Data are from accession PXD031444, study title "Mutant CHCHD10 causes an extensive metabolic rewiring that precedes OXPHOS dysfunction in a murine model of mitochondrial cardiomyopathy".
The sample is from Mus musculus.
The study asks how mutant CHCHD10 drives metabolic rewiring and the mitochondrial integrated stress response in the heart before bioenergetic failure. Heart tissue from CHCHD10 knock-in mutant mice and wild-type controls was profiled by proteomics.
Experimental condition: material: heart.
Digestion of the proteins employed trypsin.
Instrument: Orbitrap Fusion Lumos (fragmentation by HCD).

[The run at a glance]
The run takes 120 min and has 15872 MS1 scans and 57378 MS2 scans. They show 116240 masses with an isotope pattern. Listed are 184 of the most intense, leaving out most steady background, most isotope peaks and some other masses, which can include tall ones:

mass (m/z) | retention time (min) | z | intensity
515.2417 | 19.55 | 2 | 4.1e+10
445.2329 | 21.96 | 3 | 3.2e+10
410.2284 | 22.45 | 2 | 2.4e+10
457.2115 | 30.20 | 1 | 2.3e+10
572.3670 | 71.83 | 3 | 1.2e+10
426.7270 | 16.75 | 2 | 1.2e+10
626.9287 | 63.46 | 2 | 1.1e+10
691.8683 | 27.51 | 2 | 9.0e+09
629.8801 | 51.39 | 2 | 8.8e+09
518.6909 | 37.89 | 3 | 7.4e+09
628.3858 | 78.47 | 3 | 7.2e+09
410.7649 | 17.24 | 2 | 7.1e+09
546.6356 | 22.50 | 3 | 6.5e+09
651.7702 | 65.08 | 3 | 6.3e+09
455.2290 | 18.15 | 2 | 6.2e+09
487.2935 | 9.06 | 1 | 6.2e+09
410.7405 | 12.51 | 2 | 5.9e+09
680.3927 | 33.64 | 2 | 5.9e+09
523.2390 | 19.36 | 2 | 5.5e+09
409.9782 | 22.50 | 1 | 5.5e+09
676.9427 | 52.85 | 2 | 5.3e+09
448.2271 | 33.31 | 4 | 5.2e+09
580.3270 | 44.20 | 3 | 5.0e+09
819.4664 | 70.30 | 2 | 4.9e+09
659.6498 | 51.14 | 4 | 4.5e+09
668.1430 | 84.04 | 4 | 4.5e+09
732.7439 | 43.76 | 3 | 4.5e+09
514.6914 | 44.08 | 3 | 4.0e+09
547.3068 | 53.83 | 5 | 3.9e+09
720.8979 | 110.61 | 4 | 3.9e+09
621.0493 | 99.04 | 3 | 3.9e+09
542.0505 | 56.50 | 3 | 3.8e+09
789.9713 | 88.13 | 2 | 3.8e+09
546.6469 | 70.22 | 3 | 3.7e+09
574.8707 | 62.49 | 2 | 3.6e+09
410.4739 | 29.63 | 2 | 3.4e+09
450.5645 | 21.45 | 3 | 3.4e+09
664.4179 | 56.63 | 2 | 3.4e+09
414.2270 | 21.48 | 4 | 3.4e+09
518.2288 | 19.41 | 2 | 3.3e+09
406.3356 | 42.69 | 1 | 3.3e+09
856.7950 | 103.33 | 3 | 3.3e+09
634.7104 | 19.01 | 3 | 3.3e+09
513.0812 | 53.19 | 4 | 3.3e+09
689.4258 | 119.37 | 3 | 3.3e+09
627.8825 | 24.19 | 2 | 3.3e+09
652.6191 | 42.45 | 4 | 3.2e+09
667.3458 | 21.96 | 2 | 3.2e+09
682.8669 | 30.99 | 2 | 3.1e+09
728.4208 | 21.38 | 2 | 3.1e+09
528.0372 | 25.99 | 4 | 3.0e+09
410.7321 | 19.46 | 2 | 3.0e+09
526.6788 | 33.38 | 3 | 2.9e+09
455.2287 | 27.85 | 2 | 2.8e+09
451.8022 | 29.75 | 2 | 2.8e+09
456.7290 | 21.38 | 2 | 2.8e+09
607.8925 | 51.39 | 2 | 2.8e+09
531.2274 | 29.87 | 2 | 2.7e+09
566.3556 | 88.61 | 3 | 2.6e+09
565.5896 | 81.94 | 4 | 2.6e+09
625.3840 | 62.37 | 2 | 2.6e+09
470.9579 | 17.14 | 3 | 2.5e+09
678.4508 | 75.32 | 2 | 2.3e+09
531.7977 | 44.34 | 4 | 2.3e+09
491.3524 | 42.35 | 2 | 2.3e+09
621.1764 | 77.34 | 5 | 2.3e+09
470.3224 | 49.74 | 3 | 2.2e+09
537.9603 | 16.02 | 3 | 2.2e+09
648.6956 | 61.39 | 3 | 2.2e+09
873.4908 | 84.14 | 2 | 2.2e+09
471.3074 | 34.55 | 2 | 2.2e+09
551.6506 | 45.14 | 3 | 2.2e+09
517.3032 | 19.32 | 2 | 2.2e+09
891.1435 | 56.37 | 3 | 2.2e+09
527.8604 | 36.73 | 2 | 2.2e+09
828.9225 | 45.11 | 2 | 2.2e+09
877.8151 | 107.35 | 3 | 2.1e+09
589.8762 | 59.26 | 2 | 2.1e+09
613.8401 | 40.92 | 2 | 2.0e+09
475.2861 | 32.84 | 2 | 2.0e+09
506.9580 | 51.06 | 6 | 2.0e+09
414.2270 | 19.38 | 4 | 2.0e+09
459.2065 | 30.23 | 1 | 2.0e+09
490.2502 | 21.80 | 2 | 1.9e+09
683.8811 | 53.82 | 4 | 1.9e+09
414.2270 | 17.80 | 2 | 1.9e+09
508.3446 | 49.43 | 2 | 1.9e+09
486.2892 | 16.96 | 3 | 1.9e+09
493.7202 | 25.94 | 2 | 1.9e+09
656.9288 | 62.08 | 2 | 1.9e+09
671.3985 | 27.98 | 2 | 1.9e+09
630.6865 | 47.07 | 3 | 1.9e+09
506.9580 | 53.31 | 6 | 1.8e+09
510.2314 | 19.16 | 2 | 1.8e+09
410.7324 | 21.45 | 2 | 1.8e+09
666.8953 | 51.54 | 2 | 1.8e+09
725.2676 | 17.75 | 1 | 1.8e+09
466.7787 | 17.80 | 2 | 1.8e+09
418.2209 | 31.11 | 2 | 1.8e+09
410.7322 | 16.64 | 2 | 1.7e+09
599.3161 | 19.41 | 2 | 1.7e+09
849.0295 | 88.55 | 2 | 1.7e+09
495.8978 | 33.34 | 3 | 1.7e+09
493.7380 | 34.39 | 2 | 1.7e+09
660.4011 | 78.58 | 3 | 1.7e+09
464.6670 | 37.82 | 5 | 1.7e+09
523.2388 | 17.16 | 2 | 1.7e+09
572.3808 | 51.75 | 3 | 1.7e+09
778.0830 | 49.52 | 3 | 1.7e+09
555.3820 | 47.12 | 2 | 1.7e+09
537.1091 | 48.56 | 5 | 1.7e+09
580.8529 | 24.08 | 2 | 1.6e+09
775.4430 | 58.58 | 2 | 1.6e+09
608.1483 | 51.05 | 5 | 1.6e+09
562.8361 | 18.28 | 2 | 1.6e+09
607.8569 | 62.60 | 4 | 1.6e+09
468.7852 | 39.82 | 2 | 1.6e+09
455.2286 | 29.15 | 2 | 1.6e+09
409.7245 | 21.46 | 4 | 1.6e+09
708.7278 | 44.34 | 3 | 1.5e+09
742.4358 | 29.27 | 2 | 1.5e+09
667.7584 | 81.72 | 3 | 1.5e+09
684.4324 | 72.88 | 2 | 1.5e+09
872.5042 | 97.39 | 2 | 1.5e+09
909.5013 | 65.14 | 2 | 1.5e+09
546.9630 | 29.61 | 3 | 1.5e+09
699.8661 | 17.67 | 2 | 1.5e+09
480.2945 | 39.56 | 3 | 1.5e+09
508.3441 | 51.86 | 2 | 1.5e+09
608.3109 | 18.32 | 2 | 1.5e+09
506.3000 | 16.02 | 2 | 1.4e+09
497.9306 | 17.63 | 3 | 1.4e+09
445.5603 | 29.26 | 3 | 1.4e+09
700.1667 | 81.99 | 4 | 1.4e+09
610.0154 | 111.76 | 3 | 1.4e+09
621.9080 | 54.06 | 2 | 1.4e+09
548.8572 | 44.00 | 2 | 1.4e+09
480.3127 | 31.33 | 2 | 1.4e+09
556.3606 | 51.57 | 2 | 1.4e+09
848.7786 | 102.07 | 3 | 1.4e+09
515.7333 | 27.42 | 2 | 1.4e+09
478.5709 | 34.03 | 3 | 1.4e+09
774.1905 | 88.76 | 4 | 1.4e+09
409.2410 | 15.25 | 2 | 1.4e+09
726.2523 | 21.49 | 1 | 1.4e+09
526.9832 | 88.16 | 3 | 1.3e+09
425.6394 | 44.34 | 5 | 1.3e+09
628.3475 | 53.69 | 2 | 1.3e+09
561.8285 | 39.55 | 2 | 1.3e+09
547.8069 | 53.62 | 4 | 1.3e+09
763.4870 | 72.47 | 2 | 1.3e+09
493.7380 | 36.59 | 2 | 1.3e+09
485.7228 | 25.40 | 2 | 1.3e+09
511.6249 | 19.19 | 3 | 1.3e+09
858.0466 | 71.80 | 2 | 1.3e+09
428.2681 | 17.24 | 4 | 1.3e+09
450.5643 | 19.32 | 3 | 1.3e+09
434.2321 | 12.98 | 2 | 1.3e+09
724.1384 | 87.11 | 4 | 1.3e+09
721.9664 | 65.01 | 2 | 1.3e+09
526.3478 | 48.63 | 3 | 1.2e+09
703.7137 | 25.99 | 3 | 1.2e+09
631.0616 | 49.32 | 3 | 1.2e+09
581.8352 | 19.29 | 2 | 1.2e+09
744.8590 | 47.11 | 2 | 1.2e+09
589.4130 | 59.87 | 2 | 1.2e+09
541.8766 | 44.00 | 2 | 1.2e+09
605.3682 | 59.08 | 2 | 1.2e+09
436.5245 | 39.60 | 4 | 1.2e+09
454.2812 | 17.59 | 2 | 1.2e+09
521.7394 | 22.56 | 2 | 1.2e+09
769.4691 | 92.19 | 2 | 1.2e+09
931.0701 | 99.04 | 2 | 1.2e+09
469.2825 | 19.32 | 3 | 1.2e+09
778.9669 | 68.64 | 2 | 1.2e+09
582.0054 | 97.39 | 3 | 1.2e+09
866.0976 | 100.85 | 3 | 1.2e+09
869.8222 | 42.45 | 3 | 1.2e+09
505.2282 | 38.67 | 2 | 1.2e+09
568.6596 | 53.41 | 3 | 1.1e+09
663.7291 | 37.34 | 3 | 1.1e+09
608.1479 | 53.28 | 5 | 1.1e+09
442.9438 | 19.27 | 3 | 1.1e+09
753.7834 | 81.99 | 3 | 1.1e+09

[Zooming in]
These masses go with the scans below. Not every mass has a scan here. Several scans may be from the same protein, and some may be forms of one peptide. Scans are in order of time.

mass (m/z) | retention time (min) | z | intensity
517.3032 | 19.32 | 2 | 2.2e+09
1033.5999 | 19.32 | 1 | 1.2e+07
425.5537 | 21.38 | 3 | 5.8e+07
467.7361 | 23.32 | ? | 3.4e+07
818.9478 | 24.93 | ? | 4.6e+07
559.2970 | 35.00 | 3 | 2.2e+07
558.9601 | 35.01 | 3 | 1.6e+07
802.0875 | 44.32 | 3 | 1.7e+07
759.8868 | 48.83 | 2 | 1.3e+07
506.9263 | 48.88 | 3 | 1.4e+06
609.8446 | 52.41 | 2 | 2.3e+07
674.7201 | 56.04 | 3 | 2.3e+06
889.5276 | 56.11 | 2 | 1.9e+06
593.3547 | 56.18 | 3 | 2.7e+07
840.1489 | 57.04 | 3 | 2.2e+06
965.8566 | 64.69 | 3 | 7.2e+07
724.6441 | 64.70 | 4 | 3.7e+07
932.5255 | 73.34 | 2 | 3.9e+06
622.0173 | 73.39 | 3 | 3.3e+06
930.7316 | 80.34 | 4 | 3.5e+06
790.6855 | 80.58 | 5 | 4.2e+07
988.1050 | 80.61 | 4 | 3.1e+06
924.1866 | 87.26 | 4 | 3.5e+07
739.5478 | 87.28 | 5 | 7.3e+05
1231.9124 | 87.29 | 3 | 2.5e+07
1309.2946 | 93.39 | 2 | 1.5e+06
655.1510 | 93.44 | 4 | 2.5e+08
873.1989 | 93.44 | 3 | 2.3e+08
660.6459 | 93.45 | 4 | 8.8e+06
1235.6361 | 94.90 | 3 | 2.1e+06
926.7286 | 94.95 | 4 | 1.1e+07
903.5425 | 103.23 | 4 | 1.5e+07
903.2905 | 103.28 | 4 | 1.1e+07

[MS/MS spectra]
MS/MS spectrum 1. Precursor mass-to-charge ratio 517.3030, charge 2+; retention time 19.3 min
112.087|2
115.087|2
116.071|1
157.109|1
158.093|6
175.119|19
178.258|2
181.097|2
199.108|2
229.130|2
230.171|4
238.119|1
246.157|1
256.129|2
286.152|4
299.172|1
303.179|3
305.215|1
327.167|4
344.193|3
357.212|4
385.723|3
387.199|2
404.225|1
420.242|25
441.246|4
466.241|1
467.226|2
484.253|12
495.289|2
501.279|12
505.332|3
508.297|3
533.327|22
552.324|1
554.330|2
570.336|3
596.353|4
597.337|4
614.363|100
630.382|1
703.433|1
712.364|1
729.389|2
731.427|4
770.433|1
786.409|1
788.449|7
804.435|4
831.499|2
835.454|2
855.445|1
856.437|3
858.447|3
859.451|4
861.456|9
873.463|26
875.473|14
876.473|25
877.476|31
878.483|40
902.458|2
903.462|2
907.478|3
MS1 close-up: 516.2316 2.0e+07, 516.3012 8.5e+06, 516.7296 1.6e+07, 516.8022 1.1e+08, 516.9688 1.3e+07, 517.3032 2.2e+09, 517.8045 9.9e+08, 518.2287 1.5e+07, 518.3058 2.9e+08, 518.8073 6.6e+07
First choice: [+304.2071]-DLPTGAR (confident, 99%)
Ion assignments: 175.119 y1 +R | 246.157 y2 +A | 303.179 y3 +G | 404.225 y4 +T | 501.279 y5 +P | 614.363 y6 +L | 420.242 b1 +[+304.2071]-D | 533.327 b2 +L | 630.382 b3 +P | 731.427 b4 +T | 788.449 b5 +G | 157.109 y1-H2O | 158.093 y1-NH3 | 229.130 y2-NH3 | 286.152 y3-NH3 | 387.199 y4-NH3 | 484.253 y5-NH3 | 596.353 y6-H2O | 597.337 y6-NH3 | 299.172 y6-NH3^2+ | 770.433 b5-H2O | 505.332 a2 | 703.433 a4 | 508.297 precursor-H2O^2+ | 181.097 internal PT-H2O | 199.108 internal PT | 238.119 internal PTG-H2O | 256.129 internal PTG | 327.167 internal PTGA | 112.087 R-NH3 immonium | 305.215 tag ion

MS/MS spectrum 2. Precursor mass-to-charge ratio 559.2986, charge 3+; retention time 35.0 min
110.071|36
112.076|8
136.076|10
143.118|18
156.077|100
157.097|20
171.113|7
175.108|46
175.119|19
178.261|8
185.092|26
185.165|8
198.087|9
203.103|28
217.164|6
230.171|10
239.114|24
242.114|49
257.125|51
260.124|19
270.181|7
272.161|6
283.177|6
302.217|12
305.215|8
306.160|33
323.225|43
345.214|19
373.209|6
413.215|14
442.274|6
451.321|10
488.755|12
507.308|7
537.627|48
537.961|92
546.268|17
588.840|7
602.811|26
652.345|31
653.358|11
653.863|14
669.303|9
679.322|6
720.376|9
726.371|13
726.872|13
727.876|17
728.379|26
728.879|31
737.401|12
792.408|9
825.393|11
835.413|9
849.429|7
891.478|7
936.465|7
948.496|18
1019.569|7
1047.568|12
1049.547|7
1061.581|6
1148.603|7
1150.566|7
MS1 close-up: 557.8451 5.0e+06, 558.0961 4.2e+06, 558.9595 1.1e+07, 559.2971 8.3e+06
First choice: unassigned

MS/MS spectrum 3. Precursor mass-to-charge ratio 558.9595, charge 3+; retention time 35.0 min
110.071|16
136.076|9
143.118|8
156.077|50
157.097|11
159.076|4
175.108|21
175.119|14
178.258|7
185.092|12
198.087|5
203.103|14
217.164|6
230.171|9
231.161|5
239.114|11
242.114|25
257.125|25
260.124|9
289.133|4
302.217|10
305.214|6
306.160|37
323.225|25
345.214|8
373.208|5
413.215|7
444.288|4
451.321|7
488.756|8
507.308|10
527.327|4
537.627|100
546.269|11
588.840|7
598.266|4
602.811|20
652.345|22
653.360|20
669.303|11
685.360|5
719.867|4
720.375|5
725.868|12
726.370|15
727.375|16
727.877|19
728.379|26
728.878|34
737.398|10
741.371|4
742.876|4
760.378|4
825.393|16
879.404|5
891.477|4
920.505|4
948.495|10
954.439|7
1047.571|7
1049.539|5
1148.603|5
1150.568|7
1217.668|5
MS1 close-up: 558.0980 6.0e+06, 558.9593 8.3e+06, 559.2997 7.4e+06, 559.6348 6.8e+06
First choice: [+304.2071]-RM[+15.9949]IEGVAYEMR (probable, 90%)
Ion assignments: 175.119 y1 +R | 306.160 y2 +M | 598.266 y4 +YE | 669.303 y5 +A | 825.393 y7 +GV | 954.439 y8 +E | 231.161 b1^2+ +[+304.2071]-R | 685.360 b9^2+ | 289.133 y2-NH3 | 537.627 precursor-CH4SO^3+ | 136.076 Y immonium | 305.214 tag ion

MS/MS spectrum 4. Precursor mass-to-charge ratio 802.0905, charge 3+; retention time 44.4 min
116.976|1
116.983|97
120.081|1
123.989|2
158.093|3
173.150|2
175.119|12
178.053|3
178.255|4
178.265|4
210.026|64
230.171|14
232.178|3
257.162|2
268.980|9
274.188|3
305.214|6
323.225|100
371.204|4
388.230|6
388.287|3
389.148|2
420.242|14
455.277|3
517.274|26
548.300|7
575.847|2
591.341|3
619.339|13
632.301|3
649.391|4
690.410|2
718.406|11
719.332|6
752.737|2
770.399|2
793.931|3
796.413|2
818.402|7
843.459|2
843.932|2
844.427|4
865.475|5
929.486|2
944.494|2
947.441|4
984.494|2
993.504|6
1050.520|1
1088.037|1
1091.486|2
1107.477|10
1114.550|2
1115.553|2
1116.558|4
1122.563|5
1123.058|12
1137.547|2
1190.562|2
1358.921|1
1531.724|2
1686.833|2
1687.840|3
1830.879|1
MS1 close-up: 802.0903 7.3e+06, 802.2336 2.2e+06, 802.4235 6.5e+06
First choice: [+304.2071]-DQAVFK[+304.2071]C[+57.0215]EVSDENVR (confident, 99%)
Ion assignments: 175.119 y1 +R | 274.188 y2 +V | 388.230 y3 +N | 517.274 y4 +E | 632.301 y5 +D | 719.332 y6 +S | 818.402 y7 +V | 947.441 y8 +E | 1107.477 y9 +C[+57.0215] | 770.399 y10^2+ +K[+304.2071] | 1686.833 y11 +F | 843.932 y11^2+ | 420.242 b1 +[+304.2071]-D | 548.300 b2 +Q | 619.339 b3 +A | 718.406 b4 +V | 865.475 b5 +F | 649.391 b6^2+ +K[+304.2071] | 793.931 b8^2+ +C[+57.0215]E | 843.459 b9^2+ +V | 944.494 b11^2+ +SD | 158.093 y1-NH3 | 257.162 y2-NH3 | 371.204 y3-NH3 | 984.494 y14-NH3^2+ | 591.341 a3 | 690.410 a4 | 796.413 precursor-NH3^3+ | 389.148 internal C[+57.0215]EV | 120.081 F immonium | 305.214 tag ion | 1687.840 y11 13C

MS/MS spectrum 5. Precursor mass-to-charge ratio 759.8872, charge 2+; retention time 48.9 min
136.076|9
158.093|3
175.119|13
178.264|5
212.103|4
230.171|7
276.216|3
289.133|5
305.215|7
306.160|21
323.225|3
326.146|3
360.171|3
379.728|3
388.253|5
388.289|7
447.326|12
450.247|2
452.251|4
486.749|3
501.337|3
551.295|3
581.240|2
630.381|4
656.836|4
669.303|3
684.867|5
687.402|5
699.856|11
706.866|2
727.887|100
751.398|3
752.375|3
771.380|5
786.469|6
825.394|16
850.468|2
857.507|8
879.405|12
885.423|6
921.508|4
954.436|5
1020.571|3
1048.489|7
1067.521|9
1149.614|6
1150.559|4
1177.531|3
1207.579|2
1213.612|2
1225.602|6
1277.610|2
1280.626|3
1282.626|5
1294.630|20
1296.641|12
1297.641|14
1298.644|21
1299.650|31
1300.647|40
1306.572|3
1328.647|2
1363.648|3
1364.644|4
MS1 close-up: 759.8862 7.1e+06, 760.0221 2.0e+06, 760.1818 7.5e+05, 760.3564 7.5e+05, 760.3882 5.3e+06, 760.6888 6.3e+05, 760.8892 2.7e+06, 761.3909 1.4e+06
Compared with scan 3, the neutral mass is about 156.10 Da lighter. Recurring here: that scan's y1, y2, y5, y7 and y8.
First choice: [+304.2071]-M[+15.9949]IEGVAYEMR (confident, 99%)
Ion assignments: 175.119 y1 +R | 306.160 y2 +M | 669.303 y5 +AYE | 825.394 y7 +GV | 954.436 y8 +E | 1067.521 y9 +I | 452.251 b1 +[+304.2071]-M[+15.9949] | 751.398 b4 +IEG | 850.468 b5 +V | 921.508 b6 +A | 1213.612 b8 +YE | 158.093 y1-NH3 | 289.133 y2-NH3 | 581.240 y4-NH3 | 326.146 y5-H2O^2+ | 501.337 b2-CH4SO | 630.381 b3-CH4SO | 687.402 b4-CH4SO | 786.469 b5-CH4SO | 857.507 b6-CH4SO | 1020.571 b7-CH4SO | 1149.614 b8-CH4SO | 727.887 precursor-CH4SO^2+ | 136.076 Y immonium | 305.215 tag ion

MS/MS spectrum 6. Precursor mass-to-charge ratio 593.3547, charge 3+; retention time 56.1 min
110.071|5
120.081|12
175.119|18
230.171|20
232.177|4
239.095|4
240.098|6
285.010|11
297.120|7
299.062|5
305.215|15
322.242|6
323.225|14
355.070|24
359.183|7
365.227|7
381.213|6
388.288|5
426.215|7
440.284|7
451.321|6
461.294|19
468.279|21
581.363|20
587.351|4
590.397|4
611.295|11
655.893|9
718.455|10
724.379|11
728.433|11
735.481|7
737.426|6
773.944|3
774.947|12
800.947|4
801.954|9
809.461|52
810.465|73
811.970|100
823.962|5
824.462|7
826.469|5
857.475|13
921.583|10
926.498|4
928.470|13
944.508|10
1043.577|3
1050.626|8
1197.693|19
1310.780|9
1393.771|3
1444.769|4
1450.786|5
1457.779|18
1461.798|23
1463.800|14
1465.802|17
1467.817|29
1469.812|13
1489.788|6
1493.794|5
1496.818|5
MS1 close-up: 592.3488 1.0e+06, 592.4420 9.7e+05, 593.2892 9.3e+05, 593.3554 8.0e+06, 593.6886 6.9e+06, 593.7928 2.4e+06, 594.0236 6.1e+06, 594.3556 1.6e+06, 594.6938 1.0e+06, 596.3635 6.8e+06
First choice: [+304.2071]-YIFESVGAK[+304.2071]R (confident, 99%)
Ion assignments: 175.119 y1 +R | 735.481 y4 +GAK[+304.2071] | 921.583 y6 +SV | 461.294 y6^2+ | 1050.626 y7 +E | 1197.693 y8 +F | 1310.780 y9 +I | 655.893 y9^2+ | 468.279 b1 +[+304.2071]-Y | 581.363 b2 +I | 728.433 b3 +F | 857.475 b4 +E | 944.508 b5 +S | 1043.577 b6 +V | 590.397 y2-NH3 | 718.455 y4-NH3 | 926.498 b5-H2O | 440.284 a1 | 587.351 precursor-H2O^3+ | 120.081 F immonium | 305.215 tag ion

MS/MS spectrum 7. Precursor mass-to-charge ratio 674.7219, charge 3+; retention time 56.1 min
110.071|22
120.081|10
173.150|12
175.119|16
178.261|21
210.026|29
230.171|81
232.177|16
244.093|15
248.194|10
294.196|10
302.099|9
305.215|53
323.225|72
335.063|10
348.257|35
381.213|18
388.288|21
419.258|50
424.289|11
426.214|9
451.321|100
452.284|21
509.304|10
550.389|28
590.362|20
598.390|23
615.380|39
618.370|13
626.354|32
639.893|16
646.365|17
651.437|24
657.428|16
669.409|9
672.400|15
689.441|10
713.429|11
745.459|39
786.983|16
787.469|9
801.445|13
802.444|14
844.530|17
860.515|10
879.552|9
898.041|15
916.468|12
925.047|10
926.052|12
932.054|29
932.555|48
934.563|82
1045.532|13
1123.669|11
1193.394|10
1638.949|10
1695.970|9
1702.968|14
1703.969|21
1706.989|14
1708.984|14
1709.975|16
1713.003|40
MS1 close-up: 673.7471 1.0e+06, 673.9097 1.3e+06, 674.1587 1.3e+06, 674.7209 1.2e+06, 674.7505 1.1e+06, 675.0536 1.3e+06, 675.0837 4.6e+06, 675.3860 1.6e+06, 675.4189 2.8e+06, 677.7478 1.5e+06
First choice: [+304.2071]-NPVGEDQVN[+0.9840]LTVK[+304.2071] (probable, 90%); [+304.2071]-NPVGEDQVNLTVK[+304.2071] as its M+1 isotope (unlikely, 5%)
Ion assignments, assuming the first: 451.321 y1 +K[+304.2071] | 550.389 y2 +V | 651.437 y3 +T | 879.552 y5 +N[+0.9840]L | 802.444 y12^2+ | 419.258 b1 +[+304.2071]-N | 615.380 b3 +PV | 672.400 b4 +G | 801.445 b5 +E | 916.468 b6 +D | 302.099 internal GED | 305.215 tag ion

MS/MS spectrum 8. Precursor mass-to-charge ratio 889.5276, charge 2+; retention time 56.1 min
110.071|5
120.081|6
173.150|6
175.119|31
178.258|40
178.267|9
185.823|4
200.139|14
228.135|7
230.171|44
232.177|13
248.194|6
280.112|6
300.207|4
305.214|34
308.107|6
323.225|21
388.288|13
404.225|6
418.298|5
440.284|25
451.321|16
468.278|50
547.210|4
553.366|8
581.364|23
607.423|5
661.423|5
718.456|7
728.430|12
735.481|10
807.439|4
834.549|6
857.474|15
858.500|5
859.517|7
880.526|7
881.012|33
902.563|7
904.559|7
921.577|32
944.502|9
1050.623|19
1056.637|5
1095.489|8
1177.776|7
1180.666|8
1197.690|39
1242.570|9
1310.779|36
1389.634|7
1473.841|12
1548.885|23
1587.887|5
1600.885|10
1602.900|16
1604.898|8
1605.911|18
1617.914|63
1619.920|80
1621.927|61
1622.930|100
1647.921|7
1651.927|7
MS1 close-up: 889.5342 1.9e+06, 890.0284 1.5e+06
The same neutral mass as scan 6, at another charge and at about the same time. The peaks in common include that scan's b4, b5, y1, y4, y6, y7, y8 and y9.
First choice: [+304.2071]-YIFESVGAK[+304.2071]R (confident, 99%)
Ion assignments: 175.119 y1 +R | 607.423 y2 +K[+304.2071] | 735.481 y4 +GA | 834.549 y5 +V | 921.577 y6 +S | 1050.623 y7 +E | 1197.690 y8 +F | 1310.779 y9 +I | 468.278 b1 +[+304.2071]-Y | 581.364 b2 +I | 728.430 b3 +F | 857.474 b4 +E | 944.502 b5 +S | 718.456 y4-NH3 | 904.559 y6-NH3 | 1180.666 y8-NH3 | 440.284 a1 | 553.366 a2 | 880.526 precursor-H2O^2+ | 881.012 precursor-NH3^2+ | 228.135 internal VGA | 120.081 F immonium | 305.214 tag ion

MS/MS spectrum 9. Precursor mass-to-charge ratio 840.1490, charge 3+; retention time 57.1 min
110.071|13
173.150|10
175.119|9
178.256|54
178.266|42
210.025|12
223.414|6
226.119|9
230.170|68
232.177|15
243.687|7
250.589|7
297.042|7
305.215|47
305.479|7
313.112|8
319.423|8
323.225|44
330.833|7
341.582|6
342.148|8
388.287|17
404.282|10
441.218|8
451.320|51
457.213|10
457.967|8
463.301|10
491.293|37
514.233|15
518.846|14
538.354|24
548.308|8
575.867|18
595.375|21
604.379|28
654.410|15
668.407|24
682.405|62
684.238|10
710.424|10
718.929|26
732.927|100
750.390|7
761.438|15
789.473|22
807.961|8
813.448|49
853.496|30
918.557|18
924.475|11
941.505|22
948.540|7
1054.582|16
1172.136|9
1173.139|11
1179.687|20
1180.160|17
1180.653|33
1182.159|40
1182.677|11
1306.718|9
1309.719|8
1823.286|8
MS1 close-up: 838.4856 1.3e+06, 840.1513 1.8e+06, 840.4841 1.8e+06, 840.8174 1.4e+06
First choice: [+304.2071]-WLK[+304.2071]NGQEIQMSGSK[+304.2071] (confident, 99%)
Ion assignments: 451.320 y1 +K[+304.2071] | 538.354 y2 +S | 595.375 y3 +G | 682.405 y4 +S | 813.448 y5 +M | 941.505 y6 +Q | 1054.582 y7 +I | 491.293 b1 +[+304.2071]-W | 604.379 b2 +L | 518.846 b3^2+ +K[+304.2071] | 575.867 b4^2+ +N | 668.407 b6^2+ +GQ | 732.927 b7^2+ +E | 789.473 b8^2+ +I | 853.496 b9^2+ +Q | 924.475 y6-NH3 | 463.301 a1 | 305.215 tag ion

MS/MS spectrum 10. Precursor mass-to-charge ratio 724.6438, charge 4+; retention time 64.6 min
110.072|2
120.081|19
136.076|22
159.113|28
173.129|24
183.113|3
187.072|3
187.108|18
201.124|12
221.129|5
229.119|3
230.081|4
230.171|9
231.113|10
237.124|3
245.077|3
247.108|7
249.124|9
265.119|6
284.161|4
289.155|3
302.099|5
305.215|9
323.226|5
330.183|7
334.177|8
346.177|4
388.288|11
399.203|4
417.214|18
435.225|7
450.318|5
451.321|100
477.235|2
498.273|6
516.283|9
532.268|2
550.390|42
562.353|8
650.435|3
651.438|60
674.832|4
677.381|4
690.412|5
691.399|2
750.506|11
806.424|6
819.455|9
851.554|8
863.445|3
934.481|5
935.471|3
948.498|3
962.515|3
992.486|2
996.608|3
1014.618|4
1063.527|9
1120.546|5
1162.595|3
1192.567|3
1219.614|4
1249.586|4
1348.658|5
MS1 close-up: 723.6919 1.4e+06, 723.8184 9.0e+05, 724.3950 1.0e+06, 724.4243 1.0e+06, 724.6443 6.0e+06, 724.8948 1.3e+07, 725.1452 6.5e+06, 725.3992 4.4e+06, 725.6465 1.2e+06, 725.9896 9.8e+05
First choice: SVFTVEGAEK[+304.2071]EDEGVYTVTVK[+304.2071] (confident, 99%)
Ion assignments: 451.321 y1 +K[+304.2071] | 550.390 y2 +V | 651.438 y3 +T | 750.506 y4 +V | 851.554 y5 +T | 1014.618 y6 +Y | 187.108 b2 +SV | 334.177 b3 +F | 435.225 b4 +T | 996.608 y6-H2O | 417.214 b4-H2O | 516.283 b5-H2O | 159.113 a2 | 173.129 internal TV-CO | 183.113 internal TV-H2O | 187.072 internal EG | 201.124 internal TV | 221.129 internal FT-CO | 229.119 internal VE | 231.113 internal FT-H2O | 237.124 internal YT-CO | 245.077 internal ED | 247.108 internal YT-H2O | 249.124 internal FT | 265.119 internal YT | 302.099 internal DEG | 477.235 internal FTVE | 562.353 internal EK[+304.2071] | 677.381 internal K[+304.2071]ED | 690.412 internal GAEK[+304.2071] | 691.399 internal EK[+304.2071]E | 806.424 internal EK[+304.2071]ED | 120.081 F immonium | 136.076 Y immonium | 305.215 tag ion

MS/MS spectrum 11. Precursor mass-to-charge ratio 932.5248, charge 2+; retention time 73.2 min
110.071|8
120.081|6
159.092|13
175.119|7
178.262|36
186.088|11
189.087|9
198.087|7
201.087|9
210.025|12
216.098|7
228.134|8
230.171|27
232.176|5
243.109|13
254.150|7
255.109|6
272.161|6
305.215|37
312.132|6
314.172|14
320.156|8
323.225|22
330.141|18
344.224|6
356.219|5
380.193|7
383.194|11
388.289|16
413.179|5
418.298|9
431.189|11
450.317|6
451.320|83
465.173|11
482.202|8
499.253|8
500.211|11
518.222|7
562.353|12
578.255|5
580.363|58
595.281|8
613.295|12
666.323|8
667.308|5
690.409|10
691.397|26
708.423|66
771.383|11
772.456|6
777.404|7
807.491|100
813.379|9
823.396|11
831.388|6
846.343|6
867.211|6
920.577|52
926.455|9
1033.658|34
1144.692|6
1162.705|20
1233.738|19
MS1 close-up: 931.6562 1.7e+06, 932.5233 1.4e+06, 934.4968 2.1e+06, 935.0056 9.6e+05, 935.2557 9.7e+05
First choice: TSGGQSLAELIVQEK[+304.2071] (confident, 99%)
Ion assignments: 451.320 y1 +K[+304.2071] | 580.363 y2 +E | 708.423 y3 +Q | 807.491 y4 +V | 920.577 y5 +I | 1033.658 y6 +L | 1162.705 y7 +E | 1233.738 y8 +A | 189.087 b2 +TS | 431.189 b5 +GGQ | 518.222 b6 +S | 831.388 b9 +LAE | 562.353 y2-H2O | 690.409 y3-H2O | 691.397 y3-NH3 | 1144.692 y7-H2O | 772.456 y11-H2O^2+ | 413.179 b5-H2O | 500.211 b6-H2O | 613.295 b7-H2O | 813.379 b9-H2O | 926.455 b10-H2O | 186.088 internal GQ | 198.087 internal QS-H2O | 201.087 internal AE | 216.098 internal QS | 228.134 internal VQ | 243.109 internal GGQ | 254.150 internal SLA-H2O | 272.161 internal SLA | 314.172 internal LAE | 330.141 internal SGGQ | 356.219 internal ELI | 305.215 tag ion

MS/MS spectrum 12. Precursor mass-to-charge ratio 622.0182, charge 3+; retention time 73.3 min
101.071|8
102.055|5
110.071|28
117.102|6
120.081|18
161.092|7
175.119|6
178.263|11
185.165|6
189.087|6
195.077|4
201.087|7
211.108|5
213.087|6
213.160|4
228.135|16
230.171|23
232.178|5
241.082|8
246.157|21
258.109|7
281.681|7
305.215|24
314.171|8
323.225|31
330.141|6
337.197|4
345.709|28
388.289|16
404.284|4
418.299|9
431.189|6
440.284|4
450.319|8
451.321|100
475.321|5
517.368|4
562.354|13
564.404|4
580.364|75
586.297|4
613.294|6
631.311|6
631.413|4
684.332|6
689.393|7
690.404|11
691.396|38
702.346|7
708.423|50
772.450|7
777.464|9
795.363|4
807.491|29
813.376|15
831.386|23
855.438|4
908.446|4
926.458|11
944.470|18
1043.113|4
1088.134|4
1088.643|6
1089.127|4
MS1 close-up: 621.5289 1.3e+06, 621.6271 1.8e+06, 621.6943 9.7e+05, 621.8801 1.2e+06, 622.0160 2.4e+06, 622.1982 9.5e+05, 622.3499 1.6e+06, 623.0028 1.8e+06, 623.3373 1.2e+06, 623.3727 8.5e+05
Same neutral mass as scan 11, at another charge and at about the same time. Shared peaks include that scan's b2, b5, b9, y1, y2, y3 and y4.
First choice: TSGGQSLAELIVQEK[+304.2071] (confident, 99%)
Ion assignments: 451.321 y1 +K[+304.2071] | 580.364 y2 +E | 708.423 y3 +Q | 807.491 y4 +V | 189.087 b2 +TS | 431.189 b5 +GGQ | 631.311 b7 +SL | 702.346 b8 +A | 831.386 b9 +E | 944.470 b10 +L | 562.354 y2-H2O | 281.681 y2-H2O^2+ | 691.396 y3-NH3 | 345.709 y3-H2O^2+ | 772.450 y11-H2O^2+ | 613.294 b7-H2O | 684.332 b8-H2O | 813.376 b9-H2O | 926.458 b10-H2O | 161.092 a2 | 185.165 internal IV-CO | 201.087 internal AE | 213.160 internal IV | 228.135 internal VQ | 258.109 internal QE | 314.171 internal LAE | 330.141 internal SGGQ | 101.071 Q immonium | 102.055 E immonium | 305.215 tag ion

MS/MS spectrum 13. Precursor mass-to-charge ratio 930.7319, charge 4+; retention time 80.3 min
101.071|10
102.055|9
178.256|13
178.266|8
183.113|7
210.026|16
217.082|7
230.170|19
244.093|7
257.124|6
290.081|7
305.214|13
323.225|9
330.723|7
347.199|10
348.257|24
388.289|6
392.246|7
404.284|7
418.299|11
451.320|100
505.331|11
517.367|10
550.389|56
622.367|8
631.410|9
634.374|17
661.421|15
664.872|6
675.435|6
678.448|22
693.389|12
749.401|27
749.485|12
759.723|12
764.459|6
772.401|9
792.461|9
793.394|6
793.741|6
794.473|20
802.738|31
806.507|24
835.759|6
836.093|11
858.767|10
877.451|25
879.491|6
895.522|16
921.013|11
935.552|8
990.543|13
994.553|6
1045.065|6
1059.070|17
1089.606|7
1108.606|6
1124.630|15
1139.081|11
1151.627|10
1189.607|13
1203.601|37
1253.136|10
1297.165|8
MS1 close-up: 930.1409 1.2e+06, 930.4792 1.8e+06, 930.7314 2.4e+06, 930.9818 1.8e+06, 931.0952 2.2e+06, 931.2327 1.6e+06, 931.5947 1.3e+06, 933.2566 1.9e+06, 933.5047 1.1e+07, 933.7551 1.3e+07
First choice: [+304.2071]-SLEDQLVM[+15.9949]VGQRVEFEC[+57.0215]EVSEEGAQVK[+304.2071] (probable, 90%)
Ion assignments: 451.320 y1 +K[+304.2071] | 550.389 y2 +V | 678.448 y3 +Q | 749.485 y4 +A | 806.507 y5 +G | 935.552 y6 +E | 1151.627 y8 +SE | 392.246 b1 +[+304.2071]-S | 505.331 b2 +L | 634.374 b3 +E | 749.401 b4 +D | 990.543 b6 +QL | 1089.606 b7 +V | 661.421 y3-NH3 | 217.082 internal SE | 244.093 internal DQ | 257.124 internal GAQ | 290.081 internal EC[+57.0215] | 101.071 Q immonium | 102.055 E immonium | 305.214 tag ion

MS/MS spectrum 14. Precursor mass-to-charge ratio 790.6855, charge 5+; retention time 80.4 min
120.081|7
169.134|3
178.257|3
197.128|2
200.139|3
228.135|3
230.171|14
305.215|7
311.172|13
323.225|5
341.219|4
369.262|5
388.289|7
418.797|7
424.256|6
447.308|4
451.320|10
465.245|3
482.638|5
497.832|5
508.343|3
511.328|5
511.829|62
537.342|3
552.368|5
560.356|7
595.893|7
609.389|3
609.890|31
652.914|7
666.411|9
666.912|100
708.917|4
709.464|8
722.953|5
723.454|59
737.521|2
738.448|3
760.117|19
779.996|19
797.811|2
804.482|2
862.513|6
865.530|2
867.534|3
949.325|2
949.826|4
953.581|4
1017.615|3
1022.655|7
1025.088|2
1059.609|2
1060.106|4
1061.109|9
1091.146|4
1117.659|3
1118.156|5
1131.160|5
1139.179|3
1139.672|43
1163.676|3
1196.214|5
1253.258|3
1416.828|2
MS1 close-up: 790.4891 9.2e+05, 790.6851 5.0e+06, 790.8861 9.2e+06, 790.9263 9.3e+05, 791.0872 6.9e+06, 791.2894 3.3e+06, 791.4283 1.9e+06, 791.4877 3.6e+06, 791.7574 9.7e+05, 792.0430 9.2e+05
First choice: [+304.2071]-K[+304.2071]VGEPVNLLIPFQGK[+304.2071]PRPQVTWTK[+304.2071] (confident, 99%)
Ion assignments: 451.320 y1 +K[+304.2071] | 552.368 y2 +T | 738.448 y3 +W | 1163.676 y7 | 1416.828 y9 +PR | 708.917 y9^2+ | 953.581 y11^2+ +GK[+304.2071] | 1017.615 y12^2+ +Q | 1091.146 y13^2+ +F | 1139.672 y14^2+ +P | 760.117 y14^3+ | 1196.214 y15^2+ +I | 797.811 y15^3+ | 737.521 b1 +[+304.2071]-K[+304.2071] | 369.262 b1^2+ | 418.797 b2^2+ +V | 447.308 b3^2+ +G | 1022.655 b4 +E | 511.829 b4^2+ | 560.356 b5^2+ +P | 609.890 b6^2+ +V | 666.912 b7^2+ +N | 723.454 b8^2+ +L | 779.996 b9^2+ +L | 1131.160 y14-NH3^2+ | 169.134 internal PV-CO | 197.128 internal PV | 200.139 internal NL-CO | 228.135 internal NL | 311.172 internal PVN | 341.219 internal NLL | 424.256 internal PVNL | 537.342 internal PVNLL | 862.513 internal PFQGK[+304.2071] | 120.081 F immonium | 305.215 tag ion

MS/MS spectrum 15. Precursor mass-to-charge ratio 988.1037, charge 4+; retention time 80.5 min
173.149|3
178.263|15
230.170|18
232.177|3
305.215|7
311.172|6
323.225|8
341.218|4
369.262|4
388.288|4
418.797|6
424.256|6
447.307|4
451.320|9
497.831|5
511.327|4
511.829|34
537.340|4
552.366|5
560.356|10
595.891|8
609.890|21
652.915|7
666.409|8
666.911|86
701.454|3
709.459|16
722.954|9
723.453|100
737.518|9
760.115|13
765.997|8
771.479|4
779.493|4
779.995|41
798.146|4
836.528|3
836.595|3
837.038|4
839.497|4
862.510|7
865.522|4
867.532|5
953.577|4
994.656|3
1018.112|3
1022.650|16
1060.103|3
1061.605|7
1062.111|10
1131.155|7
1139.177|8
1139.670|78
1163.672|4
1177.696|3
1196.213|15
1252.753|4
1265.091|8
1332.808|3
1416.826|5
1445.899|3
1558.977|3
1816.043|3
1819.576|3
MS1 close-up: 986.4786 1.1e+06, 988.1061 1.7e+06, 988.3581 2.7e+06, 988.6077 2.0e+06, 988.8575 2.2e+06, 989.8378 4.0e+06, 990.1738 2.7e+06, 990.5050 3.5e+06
Same neutral mass as scan 14, in a different charge state and at about the same time. Recurring here: scan 14's y1, y2, y7, y9, y11^2+, y14^2+, y14^3+ and y15^2+.
First choice: [+304.2071]-K[+304.2071]VGEPVNLLIPFQGK[+304.2071]PRPQVTWTK[+304.2071] (confident, 99%)
Ion assignments: 451.320 y1 +K[+304.2071] | 552.366 y2 +T | 839.497 y4 +TW | 1163.672 y7 +PQV | 1416.826 y9 +PR | 953.577 y11^2+ +GK[+304.2071] | 1139.670 y14^2+ +PFQ | 760.115 y14^3+ | 1196.213 y15^2+ +I | 1252.753 y16^2+ +L | 737.518 b1 +[+304.2071]-K[+304.2071] | 369.262 b1^2+ | 418.797 b2^2+ +V | 447.307 b3^2+ +G | 1022.650 b4 +E | 511.829 b4^2+ | 560.356 b5^2+ +P | 609.890 b6^2+ +V | 1332.808 b7 +N | 666.911 b7^2+ | 1445.899 b8 +L | 723.453 b8^2+ | 1558.977 b9 +L | 779.995 b9^2+ | 1131.155 y14-NH3^2+ | 771.479 b9-NH3^2+ | 994.656 a4 | 311.172 internal PVN | 341.218 internal NLL | 424.256 internal PVNL | 537.340 internal PVNLL | 862.510 internal PFQGK[+304.2071] | 305.215 tag ion

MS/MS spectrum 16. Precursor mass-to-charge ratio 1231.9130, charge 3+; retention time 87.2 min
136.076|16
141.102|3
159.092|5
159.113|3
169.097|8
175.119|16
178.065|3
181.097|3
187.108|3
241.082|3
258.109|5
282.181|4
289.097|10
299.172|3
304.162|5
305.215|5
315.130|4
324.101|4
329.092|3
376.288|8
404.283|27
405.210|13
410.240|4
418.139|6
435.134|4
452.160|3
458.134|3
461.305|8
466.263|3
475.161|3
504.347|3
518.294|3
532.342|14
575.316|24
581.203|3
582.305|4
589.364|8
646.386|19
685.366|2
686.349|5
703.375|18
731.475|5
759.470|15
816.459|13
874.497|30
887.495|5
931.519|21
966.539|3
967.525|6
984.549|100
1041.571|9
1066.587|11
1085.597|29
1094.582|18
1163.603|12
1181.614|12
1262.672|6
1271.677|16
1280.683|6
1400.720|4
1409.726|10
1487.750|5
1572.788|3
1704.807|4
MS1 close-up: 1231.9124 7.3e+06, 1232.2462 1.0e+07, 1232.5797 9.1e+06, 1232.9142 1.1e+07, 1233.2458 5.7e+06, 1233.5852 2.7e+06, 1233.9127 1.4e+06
First choice: [+304.2071]-VGAGGLDGYSVEYC[+57.0215]QEGC[+57.0215]SEWTPALQGLTER (confident, 99%)
Ion assignments: 175.119 y1 +R | 304.162 y2 +E | 405.210 y3 +T | 518.294 y4 +L | 575.316 y5 +G | 703.375 y6 +Q | 816.459 y7 +L | 887.495 y8 +A | 984.549 y9 +P | 1085.597 y10 +T | 1271.677 y11 +W | 1400.720 y12 +E | 1487.750 y13 +S | 1704.807 y15 +GC[+57.0215] | 404.283 b1 +[+304.2071]-V | 461.305 b2 +G | 532.342 b3 +A | 589.364 b4 +G | 646.386 b5 +G | 759.470 b6 +L | 874.497 b7 +D | 931.519 b8 +G | 1094.582 b9 +Y | 1181.614 b10 +S | 1280.683 b11 +V | 1409.726 b12 +E | 1572.788 b13 +Y | 685.366 y6-H2O | 686.349 y6-NH3 | 966.539 y9-H2O | 967.525 y9-NH3 | 1163.603 b10-H2O | 1262.672 b11-H2O | 376.288 a1 | 504.347 a3 | 731.475 a6 | 1066.587 a9 | 141.102 internal PA-CO | 159.113 internal SV-CO | 169.097 internal PA | 187.108 internal SV | 258.109 internal QE | 282.181 internal PAL | 289.097 internal C[+57.0215]Q | 299.172 internal LQG | 315.130 internal QEG | 324.101 internal YC[+57.0215] | 410.240 internal PALQ | 418.139 internal C[+57.0215]QE | 452.160 internal YC[+57.0215]Q | 475.161 internal C[+57.0215]QEG | 581.203 internal EYC[+57.0215]Q | 136.076 Y immonium | 159.092 W immonium | 305.215 tag ion

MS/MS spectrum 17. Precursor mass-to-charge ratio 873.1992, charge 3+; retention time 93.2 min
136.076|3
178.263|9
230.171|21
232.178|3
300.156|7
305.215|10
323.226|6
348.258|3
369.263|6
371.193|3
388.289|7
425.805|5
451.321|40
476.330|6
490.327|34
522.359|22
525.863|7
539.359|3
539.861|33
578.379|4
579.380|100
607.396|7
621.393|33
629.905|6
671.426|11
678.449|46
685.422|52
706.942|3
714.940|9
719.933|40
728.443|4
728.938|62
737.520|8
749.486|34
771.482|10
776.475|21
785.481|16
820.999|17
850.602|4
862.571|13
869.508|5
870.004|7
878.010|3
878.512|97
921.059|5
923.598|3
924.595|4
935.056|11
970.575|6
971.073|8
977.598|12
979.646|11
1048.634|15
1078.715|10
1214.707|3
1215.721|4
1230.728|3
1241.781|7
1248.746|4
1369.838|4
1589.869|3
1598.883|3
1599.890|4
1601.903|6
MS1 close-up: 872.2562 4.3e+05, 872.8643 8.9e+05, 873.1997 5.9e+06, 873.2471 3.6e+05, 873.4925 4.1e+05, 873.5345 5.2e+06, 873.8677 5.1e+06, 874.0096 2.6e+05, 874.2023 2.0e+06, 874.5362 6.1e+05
First choice: [+304.2071]-K[+304.2071]LEVYQSIADLAVGAK[+304.2071] (confident, 99%)
Ion assignments: 451.321 y1 +K[+304.2071] | 522.359 y2 +A | 579.380 y3 +G | 678.449 y4 +V | 749.486 y5 +A | 862.571 y6 +L | 977.598 y7 +D | 1048.634 y8 +A | 1248.746 y10 +SI | 737.520 b1 +[+304.2071]-K[+304.2071] | 369.263 b1^2+ | 850.602 b2 +L | 425.805 b2^2+ | 979.646 b3 +E | 490.327 b3^2+ | 1078.715 b4 +V | 539.861 b4^2+ | 1241.781 b5 +Y | 621.393 b5^2+ | 1369.838 b6 +Q | 685.422 b6^2+ | 728.938 b7^2+ +S | 785.481 b8^2+ +I | 820.999 b9^2+ +A | 878.512 b10^2+ +D | 935.056 b11^2+ +L | 970.575 b12^2+ +A | 719.933 b7-H2O^2+ | 776.475 b8-H2O^2+ | 869.508 b10-H2O^2+ | 870.004 b10-NH3^2+ | 300.156 internal IAD | 371.193 internal ADLA | 136.076 Y immonium | 305.215 tag ion | 971.073 b12^2+ 13C

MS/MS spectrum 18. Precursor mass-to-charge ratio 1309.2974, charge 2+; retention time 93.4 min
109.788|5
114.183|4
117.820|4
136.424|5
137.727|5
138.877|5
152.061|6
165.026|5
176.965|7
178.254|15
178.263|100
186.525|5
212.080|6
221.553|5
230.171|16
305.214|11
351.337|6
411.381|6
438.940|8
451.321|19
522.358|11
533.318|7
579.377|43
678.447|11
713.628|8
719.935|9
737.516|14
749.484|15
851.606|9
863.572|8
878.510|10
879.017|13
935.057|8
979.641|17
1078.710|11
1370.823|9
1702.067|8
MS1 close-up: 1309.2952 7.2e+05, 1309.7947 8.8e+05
Same neutral mass as scan 17, at another charge and at about the same time. The peaks in common include that scan's b4, b10^2+, b11^2+, y1, y2, y3, y4 and y5.
First choice: [+304.2071]-K[+304.2071]LEVYQSIADLAVGAK[+304.2071] (confident, 99%)
Ion assignments: 451.321 y1 +K[+304.2071] | 522.358 y2 +A | 579.377 y3 +G | 678.447 y4 +V | 749.484 y5 +A | 737.516 b1 +[+304.2071]-K[+304.2071] | 979.641 b3 +LE | 1078.710 b4 +V | 878.510 b10^2+ | 935.057 b11^2+ +L | 305.214 tag ion | 879.017 b10^2+ 13C

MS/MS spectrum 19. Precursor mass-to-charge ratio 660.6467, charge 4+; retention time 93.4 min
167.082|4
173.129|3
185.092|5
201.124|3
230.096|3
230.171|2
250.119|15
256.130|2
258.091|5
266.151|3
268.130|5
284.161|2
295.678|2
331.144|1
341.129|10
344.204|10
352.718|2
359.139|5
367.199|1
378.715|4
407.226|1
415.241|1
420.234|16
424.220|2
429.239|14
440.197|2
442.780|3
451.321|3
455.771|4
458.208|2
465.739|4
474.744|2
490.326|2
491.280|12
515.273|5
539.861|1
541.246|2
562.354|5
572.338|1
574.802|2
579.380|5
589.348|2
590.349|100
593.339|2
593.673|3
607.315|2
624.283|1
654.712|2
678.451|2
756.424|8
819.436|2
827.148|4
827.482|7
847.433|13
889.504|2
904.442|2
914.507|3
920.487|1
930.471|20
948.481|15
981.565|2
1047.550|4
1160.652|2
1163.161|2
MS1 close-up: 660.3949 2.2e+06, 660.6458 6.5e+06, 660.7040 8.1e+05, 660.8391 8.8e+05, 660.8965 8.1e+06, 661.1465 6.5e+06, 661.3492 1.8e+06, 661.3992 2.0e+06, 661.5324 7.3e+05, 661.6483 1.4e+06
First choice: [+304.2071]-K[+304.2071]LEVYQSIADLAVGAK[+304.2071] + a sodium ion in place of a proton (+21.982 Da) (site open) (possible, 40%)
Ion assignments: 451.321 y1 +K[+304.2071] | 579.380 y3 +GA | 678.451 y4 +V | 490.326 b3^2+ +[+304.2071]-K[+304.2071]LE | 539.861 b4^2+ +V | 889.504 b10^2+ | 981.565 b12^2+ +LA | 562.354 y3-NH3

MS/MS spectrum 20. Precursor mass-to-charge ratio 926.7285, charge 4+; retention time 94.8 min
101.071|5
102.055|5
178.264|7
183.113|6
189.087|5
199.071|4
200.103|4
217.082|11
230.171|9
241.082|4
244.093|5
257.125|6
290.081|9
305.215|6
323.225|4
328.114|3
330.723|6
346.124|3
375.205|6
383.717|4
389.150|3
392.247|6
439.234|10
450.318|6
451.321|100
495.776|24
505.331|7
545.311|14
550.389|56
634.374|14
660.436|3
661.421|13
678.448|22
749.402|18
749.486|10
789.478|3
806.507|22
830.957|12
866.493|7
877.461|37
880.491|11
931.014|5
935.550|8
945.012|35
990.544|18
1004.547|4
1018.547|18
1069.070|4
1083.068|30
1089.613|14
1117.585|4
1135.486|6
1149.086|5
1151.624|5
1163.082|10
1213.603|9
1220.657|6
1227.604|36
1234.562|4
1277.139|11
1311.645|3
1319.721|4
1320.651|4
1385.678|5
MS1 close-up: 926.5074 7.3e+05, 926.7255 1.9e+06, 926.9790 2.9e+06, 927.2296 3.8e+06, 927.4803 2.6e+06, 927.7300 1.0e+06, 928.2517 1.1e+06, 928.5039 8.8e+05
Relative to scan 13, the neutral mass is about 16.01 Da lighter. Shared peaks include scan 13's b7, y1, y2, y3, y4, y5, y6 and y8.
First choice: [+304.2071]-SLEDQLVMVGQRVEFEC[+57.0215]EVSEEGAQVK[+304.2071] (confident, 99%)
Ion assignments: 451.321 y1 +K[+304.2071] | 550.389 y2 +V | 678.448 y3 +Q | 749.486 y4 +A | 806.507 y5 +G | 935.550 y6 +E | 1151.624 y8 +SE | 392.247 b1 +[+304.2071]-S | 505.331 b2 +L | 634.374 b3 +E | 749.402 b4 +D | 877.461 b5 +Q | 990.544 b6 +L | 1089.613 b7 +V | 1220.657 b8 +M | 1319.721 b9 +V | 830.957 b12^2+ +GQR | 880.491 b13^2+ +V | 945.012 b14^2+ +E | 1018.547 b15^2+ +F | 1083.068 b16^2+ +E | 1163.082 b17^2+ +C[+57.0215] | 1227.604 b18^2+ +E | 1277.139 b19^2+ +V | 1320.651 b20^2+ +S | 660.436 y3-H2O | 661.421 y3-NH3 | 789.478 y5-NH3 | 1311.645 b20-H2O^2+ | 189.087 internal SE-CO | 199.071 internal SE-H2O | 200.103 internal AQ | 217.082 internal SE | 244.093 internal DQ | 257.125 internal GAQ | 290.081 internal EC[+57.0215] | 328.114 internal SEE-H2O | 346.124 internal SEE | 389.150 internal C[+57.0215]EV | 101.071 Q immonium | 102.055 E immonium | 305.215 tag ion

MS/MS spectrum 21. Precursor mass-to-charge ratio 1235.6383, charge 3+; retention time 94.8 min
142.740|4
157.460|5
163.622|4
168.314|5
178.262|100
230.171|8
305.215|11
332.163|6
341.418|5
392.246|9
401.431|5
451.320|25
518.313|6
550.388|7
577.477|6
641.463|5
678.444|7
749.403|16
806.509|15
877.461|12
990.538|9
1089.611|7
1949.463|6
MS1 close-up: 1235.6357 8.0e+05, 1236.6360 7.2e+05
First choice: [+304.2071]-SLEDQLVMVGQRVEFEC[+57.0215]EVSEEGAQVK[+304.2071] as its M+1 isotope (probable, 90%)
Ion assignments: 451.320 y1 +K[+304.2071] | 550.388 y2 +V | 678.444 y3 +Q | 806.509 y5 +GA | 392.246 b1 +[+304.2071]-S | 749.403 b4 +LED | 877.461 b5 +Q | 990.538 b6 +L | 1089.611 b7 +V | 305.215 tag ion

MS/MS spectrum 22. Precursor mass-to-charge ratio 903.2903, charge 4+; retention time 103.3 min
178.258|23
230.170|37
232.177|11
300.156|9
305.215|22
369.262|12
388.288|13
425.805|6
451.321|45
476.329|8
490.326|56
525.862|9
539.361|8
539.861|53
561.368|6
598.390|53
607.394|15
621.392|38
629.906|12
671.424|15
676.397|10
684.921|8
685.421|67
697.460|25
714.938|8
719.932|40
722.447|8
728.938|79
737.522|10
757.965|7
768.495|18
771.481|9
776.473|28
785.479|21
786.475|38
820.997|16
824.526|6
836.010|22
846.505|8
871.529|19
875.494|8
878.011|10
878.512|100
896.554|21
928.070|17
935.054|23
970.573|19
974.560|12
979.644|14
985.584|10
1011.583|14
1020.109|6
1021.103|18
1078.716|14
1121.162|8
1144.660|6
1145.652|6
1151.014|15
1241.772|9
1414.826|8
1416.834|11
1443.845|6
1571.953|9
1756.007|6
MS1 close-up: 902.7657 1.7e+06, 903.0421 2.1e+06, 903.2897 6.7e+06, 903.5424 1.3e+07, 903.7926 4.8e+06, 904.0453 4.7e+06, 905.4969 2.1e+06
Relative to scan 18, this peptide measures about 992.55 Da heavier. Recurring here: that scan's b1, b3, b4, b10^2+, b11^2+ and y1. Shifted by that mass: scan 18's y3 to 1571.953 (y9 here).
First choice: [+304.2071]-K[+304.2071]LEVYQSIADLAVGAK[+304.2071]DQAVFK[+304.2071] (confident, 99%)
Ion assignments: 451.321 y1 +K[+304.2071] | 598.390 y2 +F | 697.460 y3 +V | 768.495 y4 +A | 896.554 y5 +Q | 1011.583 y6 +D | 722.447 y7^2+ +K[+304.2071] | 757.965 y8^2+ +A | 1571.953 y9 +G | 786.475 y9^2+ | 836.010 y10^2+ +V | 871.529 y11^2+ +A | 928.070 y12^2+ +L | 985.584 y13^2+ +D | 1021.103 y14^2+ +A | 1121.162 y16^2+ +SI | 737.522 b1 +[+304.2071]-K[+304.2071] | 369.262 b1^2+ | 425.805 b2^2+ +L | 979.644 b3 +E | 490.326 b3^2+ | 1078.716 b4 +V | 539.861 b4^2+ | 1241.772 b5 +Y | 621.392 b5^2+ | 685.421 b6^2+ +Q | 728.938 b7^2+ +S | 785.479 b8^2+ +I | 820.997 b9^2+ +A | 1756.007 b10 +D | 878.512 b10^2+ | 935.054 b11^2+ +L | 970.573 b12^2+ +A | 1020.109 b13^2+ +V | 719.932 b7-H2O^2+ | 776.473 b8-H2O^2+ | 300.156 internal IAD | 561.368 internal GAK[+304.2071] | 676.397 internal K[+304.2071]DQ | 305.215 tag ion

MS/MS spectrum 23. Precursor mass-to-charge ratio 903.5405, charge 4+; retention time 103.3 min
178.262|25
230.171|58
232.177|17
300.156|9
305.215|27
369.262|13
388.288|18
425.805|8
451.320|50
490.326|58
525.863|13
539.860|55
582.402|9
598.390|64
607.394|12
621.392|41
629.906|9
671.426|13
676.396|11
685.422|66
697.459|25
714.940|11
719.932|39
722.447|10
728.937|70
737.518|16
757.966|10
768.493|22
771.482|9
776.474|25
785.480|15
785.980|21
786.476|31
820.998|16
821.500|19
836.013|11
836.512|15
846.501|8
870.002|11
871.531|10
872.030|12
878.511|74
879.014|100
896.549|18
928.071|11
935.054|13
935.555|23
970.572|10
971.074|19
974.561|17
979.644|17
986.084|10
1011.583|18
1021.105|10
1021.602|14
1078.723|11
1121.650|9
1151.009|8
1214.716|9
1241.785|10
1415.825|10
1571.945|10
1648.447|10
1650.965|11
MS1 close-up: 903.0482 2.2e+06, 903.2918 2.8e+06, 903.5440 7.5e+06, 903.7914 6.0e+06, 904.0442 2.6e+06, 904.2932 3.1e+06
First choice: [+304.2071]-K[+304.2071]LEVYQSIADLAVGAK[+304.2071]DQAVFK[+304.2071] as its M+1 isotope (confident, 99%)
Ion assignments: 451.320 y1 +K[+304.2071] | 598.390 y2 +F | 697.459 y3 +V | 768.493 y4 +A | 896.549 y5 +Q | 1011.583 y6 +D | 722.447 y7^2+ +K[+304.2071] | 757.966 y8^2+ +A | 1571.945 y9 +G | 786.476 y9^2+ | 836.013 y10^2+ +V | 871.531 y11^2+ +A | 928.071 y12^2+ +L | 1021.105 y14^2+ +AD | 737.518 b1 +[+304.2071]-K[+304.2071] | 369.262 b1^2+ | 425.805 b2^2+ +L | 979.644 b3 +E | 490.326 b3^2+ | 1078.723 b4 +V | 539.860 b4^2+ | 1241.785 b5 +Y | 621.392 b5^2+ | 685.422 b6^2+ +Q | 728.937 b7^2+ +S | 785.480 b8^2+ +I | 820.998 b9^2+ +A | 878.511 b10^2+ +D | 935.054 b11^2+ +L | 970.572 b12^2+ +A | 719.932 b7-H2O^2+ | 776.474 b8-H2O^2+ | 870.002 b10-NH3^2+ | 300.156 internal IAD | 676.396 internal K[+304.2071]DQ | 305.215 tag ion | 785.980 b8^2+ 13C | 821.500 b9^2+ 13C | 836.512 y10^2+ 13C | 872.030 y11^2+ 13C | 879.014 b10^2+ 13C | 935.555 b11^2+ 13C | 971.074 b12^2+ 13C | 1021.602 y14^2+ 13C

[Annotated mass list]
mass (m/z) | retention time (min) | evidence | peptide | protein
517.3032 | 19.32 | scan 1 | [+304.2071]-DLPTGAR | Mybpc3 (or a close relative)
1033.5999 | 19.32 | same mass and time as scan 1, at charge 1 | [+304.2071]-DLPTGAR | Mybpc3 (or a close relative)
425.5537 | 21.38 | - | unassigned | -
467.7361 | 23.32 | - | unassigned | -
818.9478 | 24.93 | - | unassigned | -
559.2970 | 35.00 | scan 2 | unassigned | -
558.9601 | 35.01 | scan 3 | [+304.2071]-RM[+15.9949]IEGVAYEMR | Mybpc3
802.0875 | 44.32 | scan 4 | [+304.2071]-DQAVFK[+304.2071]C[+57.0215]EVSDENVR | Mybpc3
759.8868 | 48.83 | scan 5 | [+304.2071]-M[+15.9949]IEGVAYEMR | Mybpc3
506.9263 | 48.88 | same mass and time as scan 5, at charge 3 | [+304.2071]-M[+15.9949]IEGVAYEMR | Mybpc3
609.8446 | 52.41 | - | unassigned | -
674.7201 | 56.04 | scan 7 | [+304.2071]-NPVGEDQVN[+0.9840]LTVK[+304.2071] (modification uncertain) | Mybpc3
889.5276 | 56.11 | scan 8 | [+304.2071]-YIFESVGAK[+304.2071]R | Mybpc3
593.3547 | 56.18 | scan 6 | [+304.2071]-YIFESVGAK[+304.2071]R | Mybpc3
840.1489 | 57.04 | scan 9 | [+304.2071]-WLK[+304.2071]NGQEIQMSGSK[+304.2071] | Mybpc3
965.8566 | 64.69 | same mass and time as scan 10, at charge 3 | SVFTVEGAEK[+304.2071]EDEGVYTVTVK[+304.2071] | Mybpc3
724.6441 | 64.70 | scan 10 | SVFTVEGAEK[+304.2071]EDEGVYTVTVK[+304.2071] | Mybpc3
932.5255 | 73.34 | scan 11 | TSGGQSLAELIVQEK[+304.2071] | Mybpc3
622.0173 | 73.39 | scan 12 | TSGGQSLAELIVQEK[+304.2071] | Mybpc3
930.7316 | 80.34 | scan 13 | [+304.2071]-SLEDQLVM[+15.9949]VGQRVEFEC[+57.0215]EVSEEGAQVK[+304.2071] | Mybpc3
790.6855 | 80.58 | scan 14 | [+304.2071]-K[+304.2071]VGEPVNLLIPFQGK[+304.2071]PRPQVTWTK[+304.2071] | Mybpc3
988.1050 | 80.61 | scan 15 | [+304.2071]-K[+304.2071]VGEPVNLLIPFQGK[+304.2071]PRPQVTWTK[+304.2071] | Mybpc3
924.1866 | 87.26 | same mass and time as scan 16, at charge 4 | [+304.2071]-VGAGGLDGYSVEYC[+57.0215]QEGC[+57.0215]SEWTPALQGLTER | Mybpc3
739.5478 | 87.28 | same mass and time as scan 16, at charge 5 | [+304.2071]-VGAGGLDGYSVEYC[+57.0215]QEGC[+57.0215]SEWTPALQGLTER | Mybpc3
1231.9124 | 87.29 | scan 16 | [+304.2071]-VGAGGLDGYSVEYC[+57.0215]QEGC[+57.0215]SEWTPALQGLTER | Mybpc3
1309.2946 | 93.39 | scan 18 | [+304.2071]-K[+304.2071]LEVYQSIADLAVGAK[+304.2071] | Mybpc3
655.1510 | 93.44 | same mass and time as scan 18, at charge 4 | [+304.2071]-K[+304.2071]LEVYQSIADLAVGAK[+304.2071] | Mybpc3
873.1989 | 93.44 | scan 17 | [+304.2071]-K[+304.2071]LEVYQSIADLAVGAK[+304.2071] | Mybpc3
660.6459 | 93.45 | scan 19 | [+304.2071]-K[+304.2071]LEVYQSIADLAVGAK[+304.2071] + a sodium ion in place of a proton (+21.982 Da) (site open) (only a guess) | Mybpc3, if the peptide is right
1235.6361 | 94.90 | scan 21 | [+304.2071]-SLEDQLVMVGQRVEFEC[+57.0215]EVSEEGAQVK[+304.2071] as its M+1 isotope | Mybpc3
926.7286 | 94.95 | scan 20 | [+304.2071]-SLEDQLVMVGQRVEFEC[+57.0215]EVSEEGAQVK[+304.2071] | Mybpc3
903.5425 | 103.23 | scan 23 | [+304.2071]-K[+304.2071]LEVYQSIADLAVGAK[+304.2071]DQAVFK[+304.2071] as its M+1 isotope | Mybpc3
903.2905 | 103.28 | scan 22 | [+304.2071]-K[+304.2071]LEVYQSIADLAVGAK[+304.2071]DQAVFK[+304.2071] | Mybpc3

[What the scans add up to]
- Scans 1, 3, 4, 5, 6, 7, 8, 9, 10, 11, 12, 13, 14, 15, 16, 17, 18, 20, 21, 22 and 23: 14 peptides of Myosin-binding protein C, cardiac-type (Mybpc3, O70468). These scans cover residues 392-415, 455-481, 525-570, 730-763, 831-841, 892-922, 929-935 and 982-1005 of its 1270 residues. 1 of the peptides could also come from a close relative. Scan 19 may belong here too.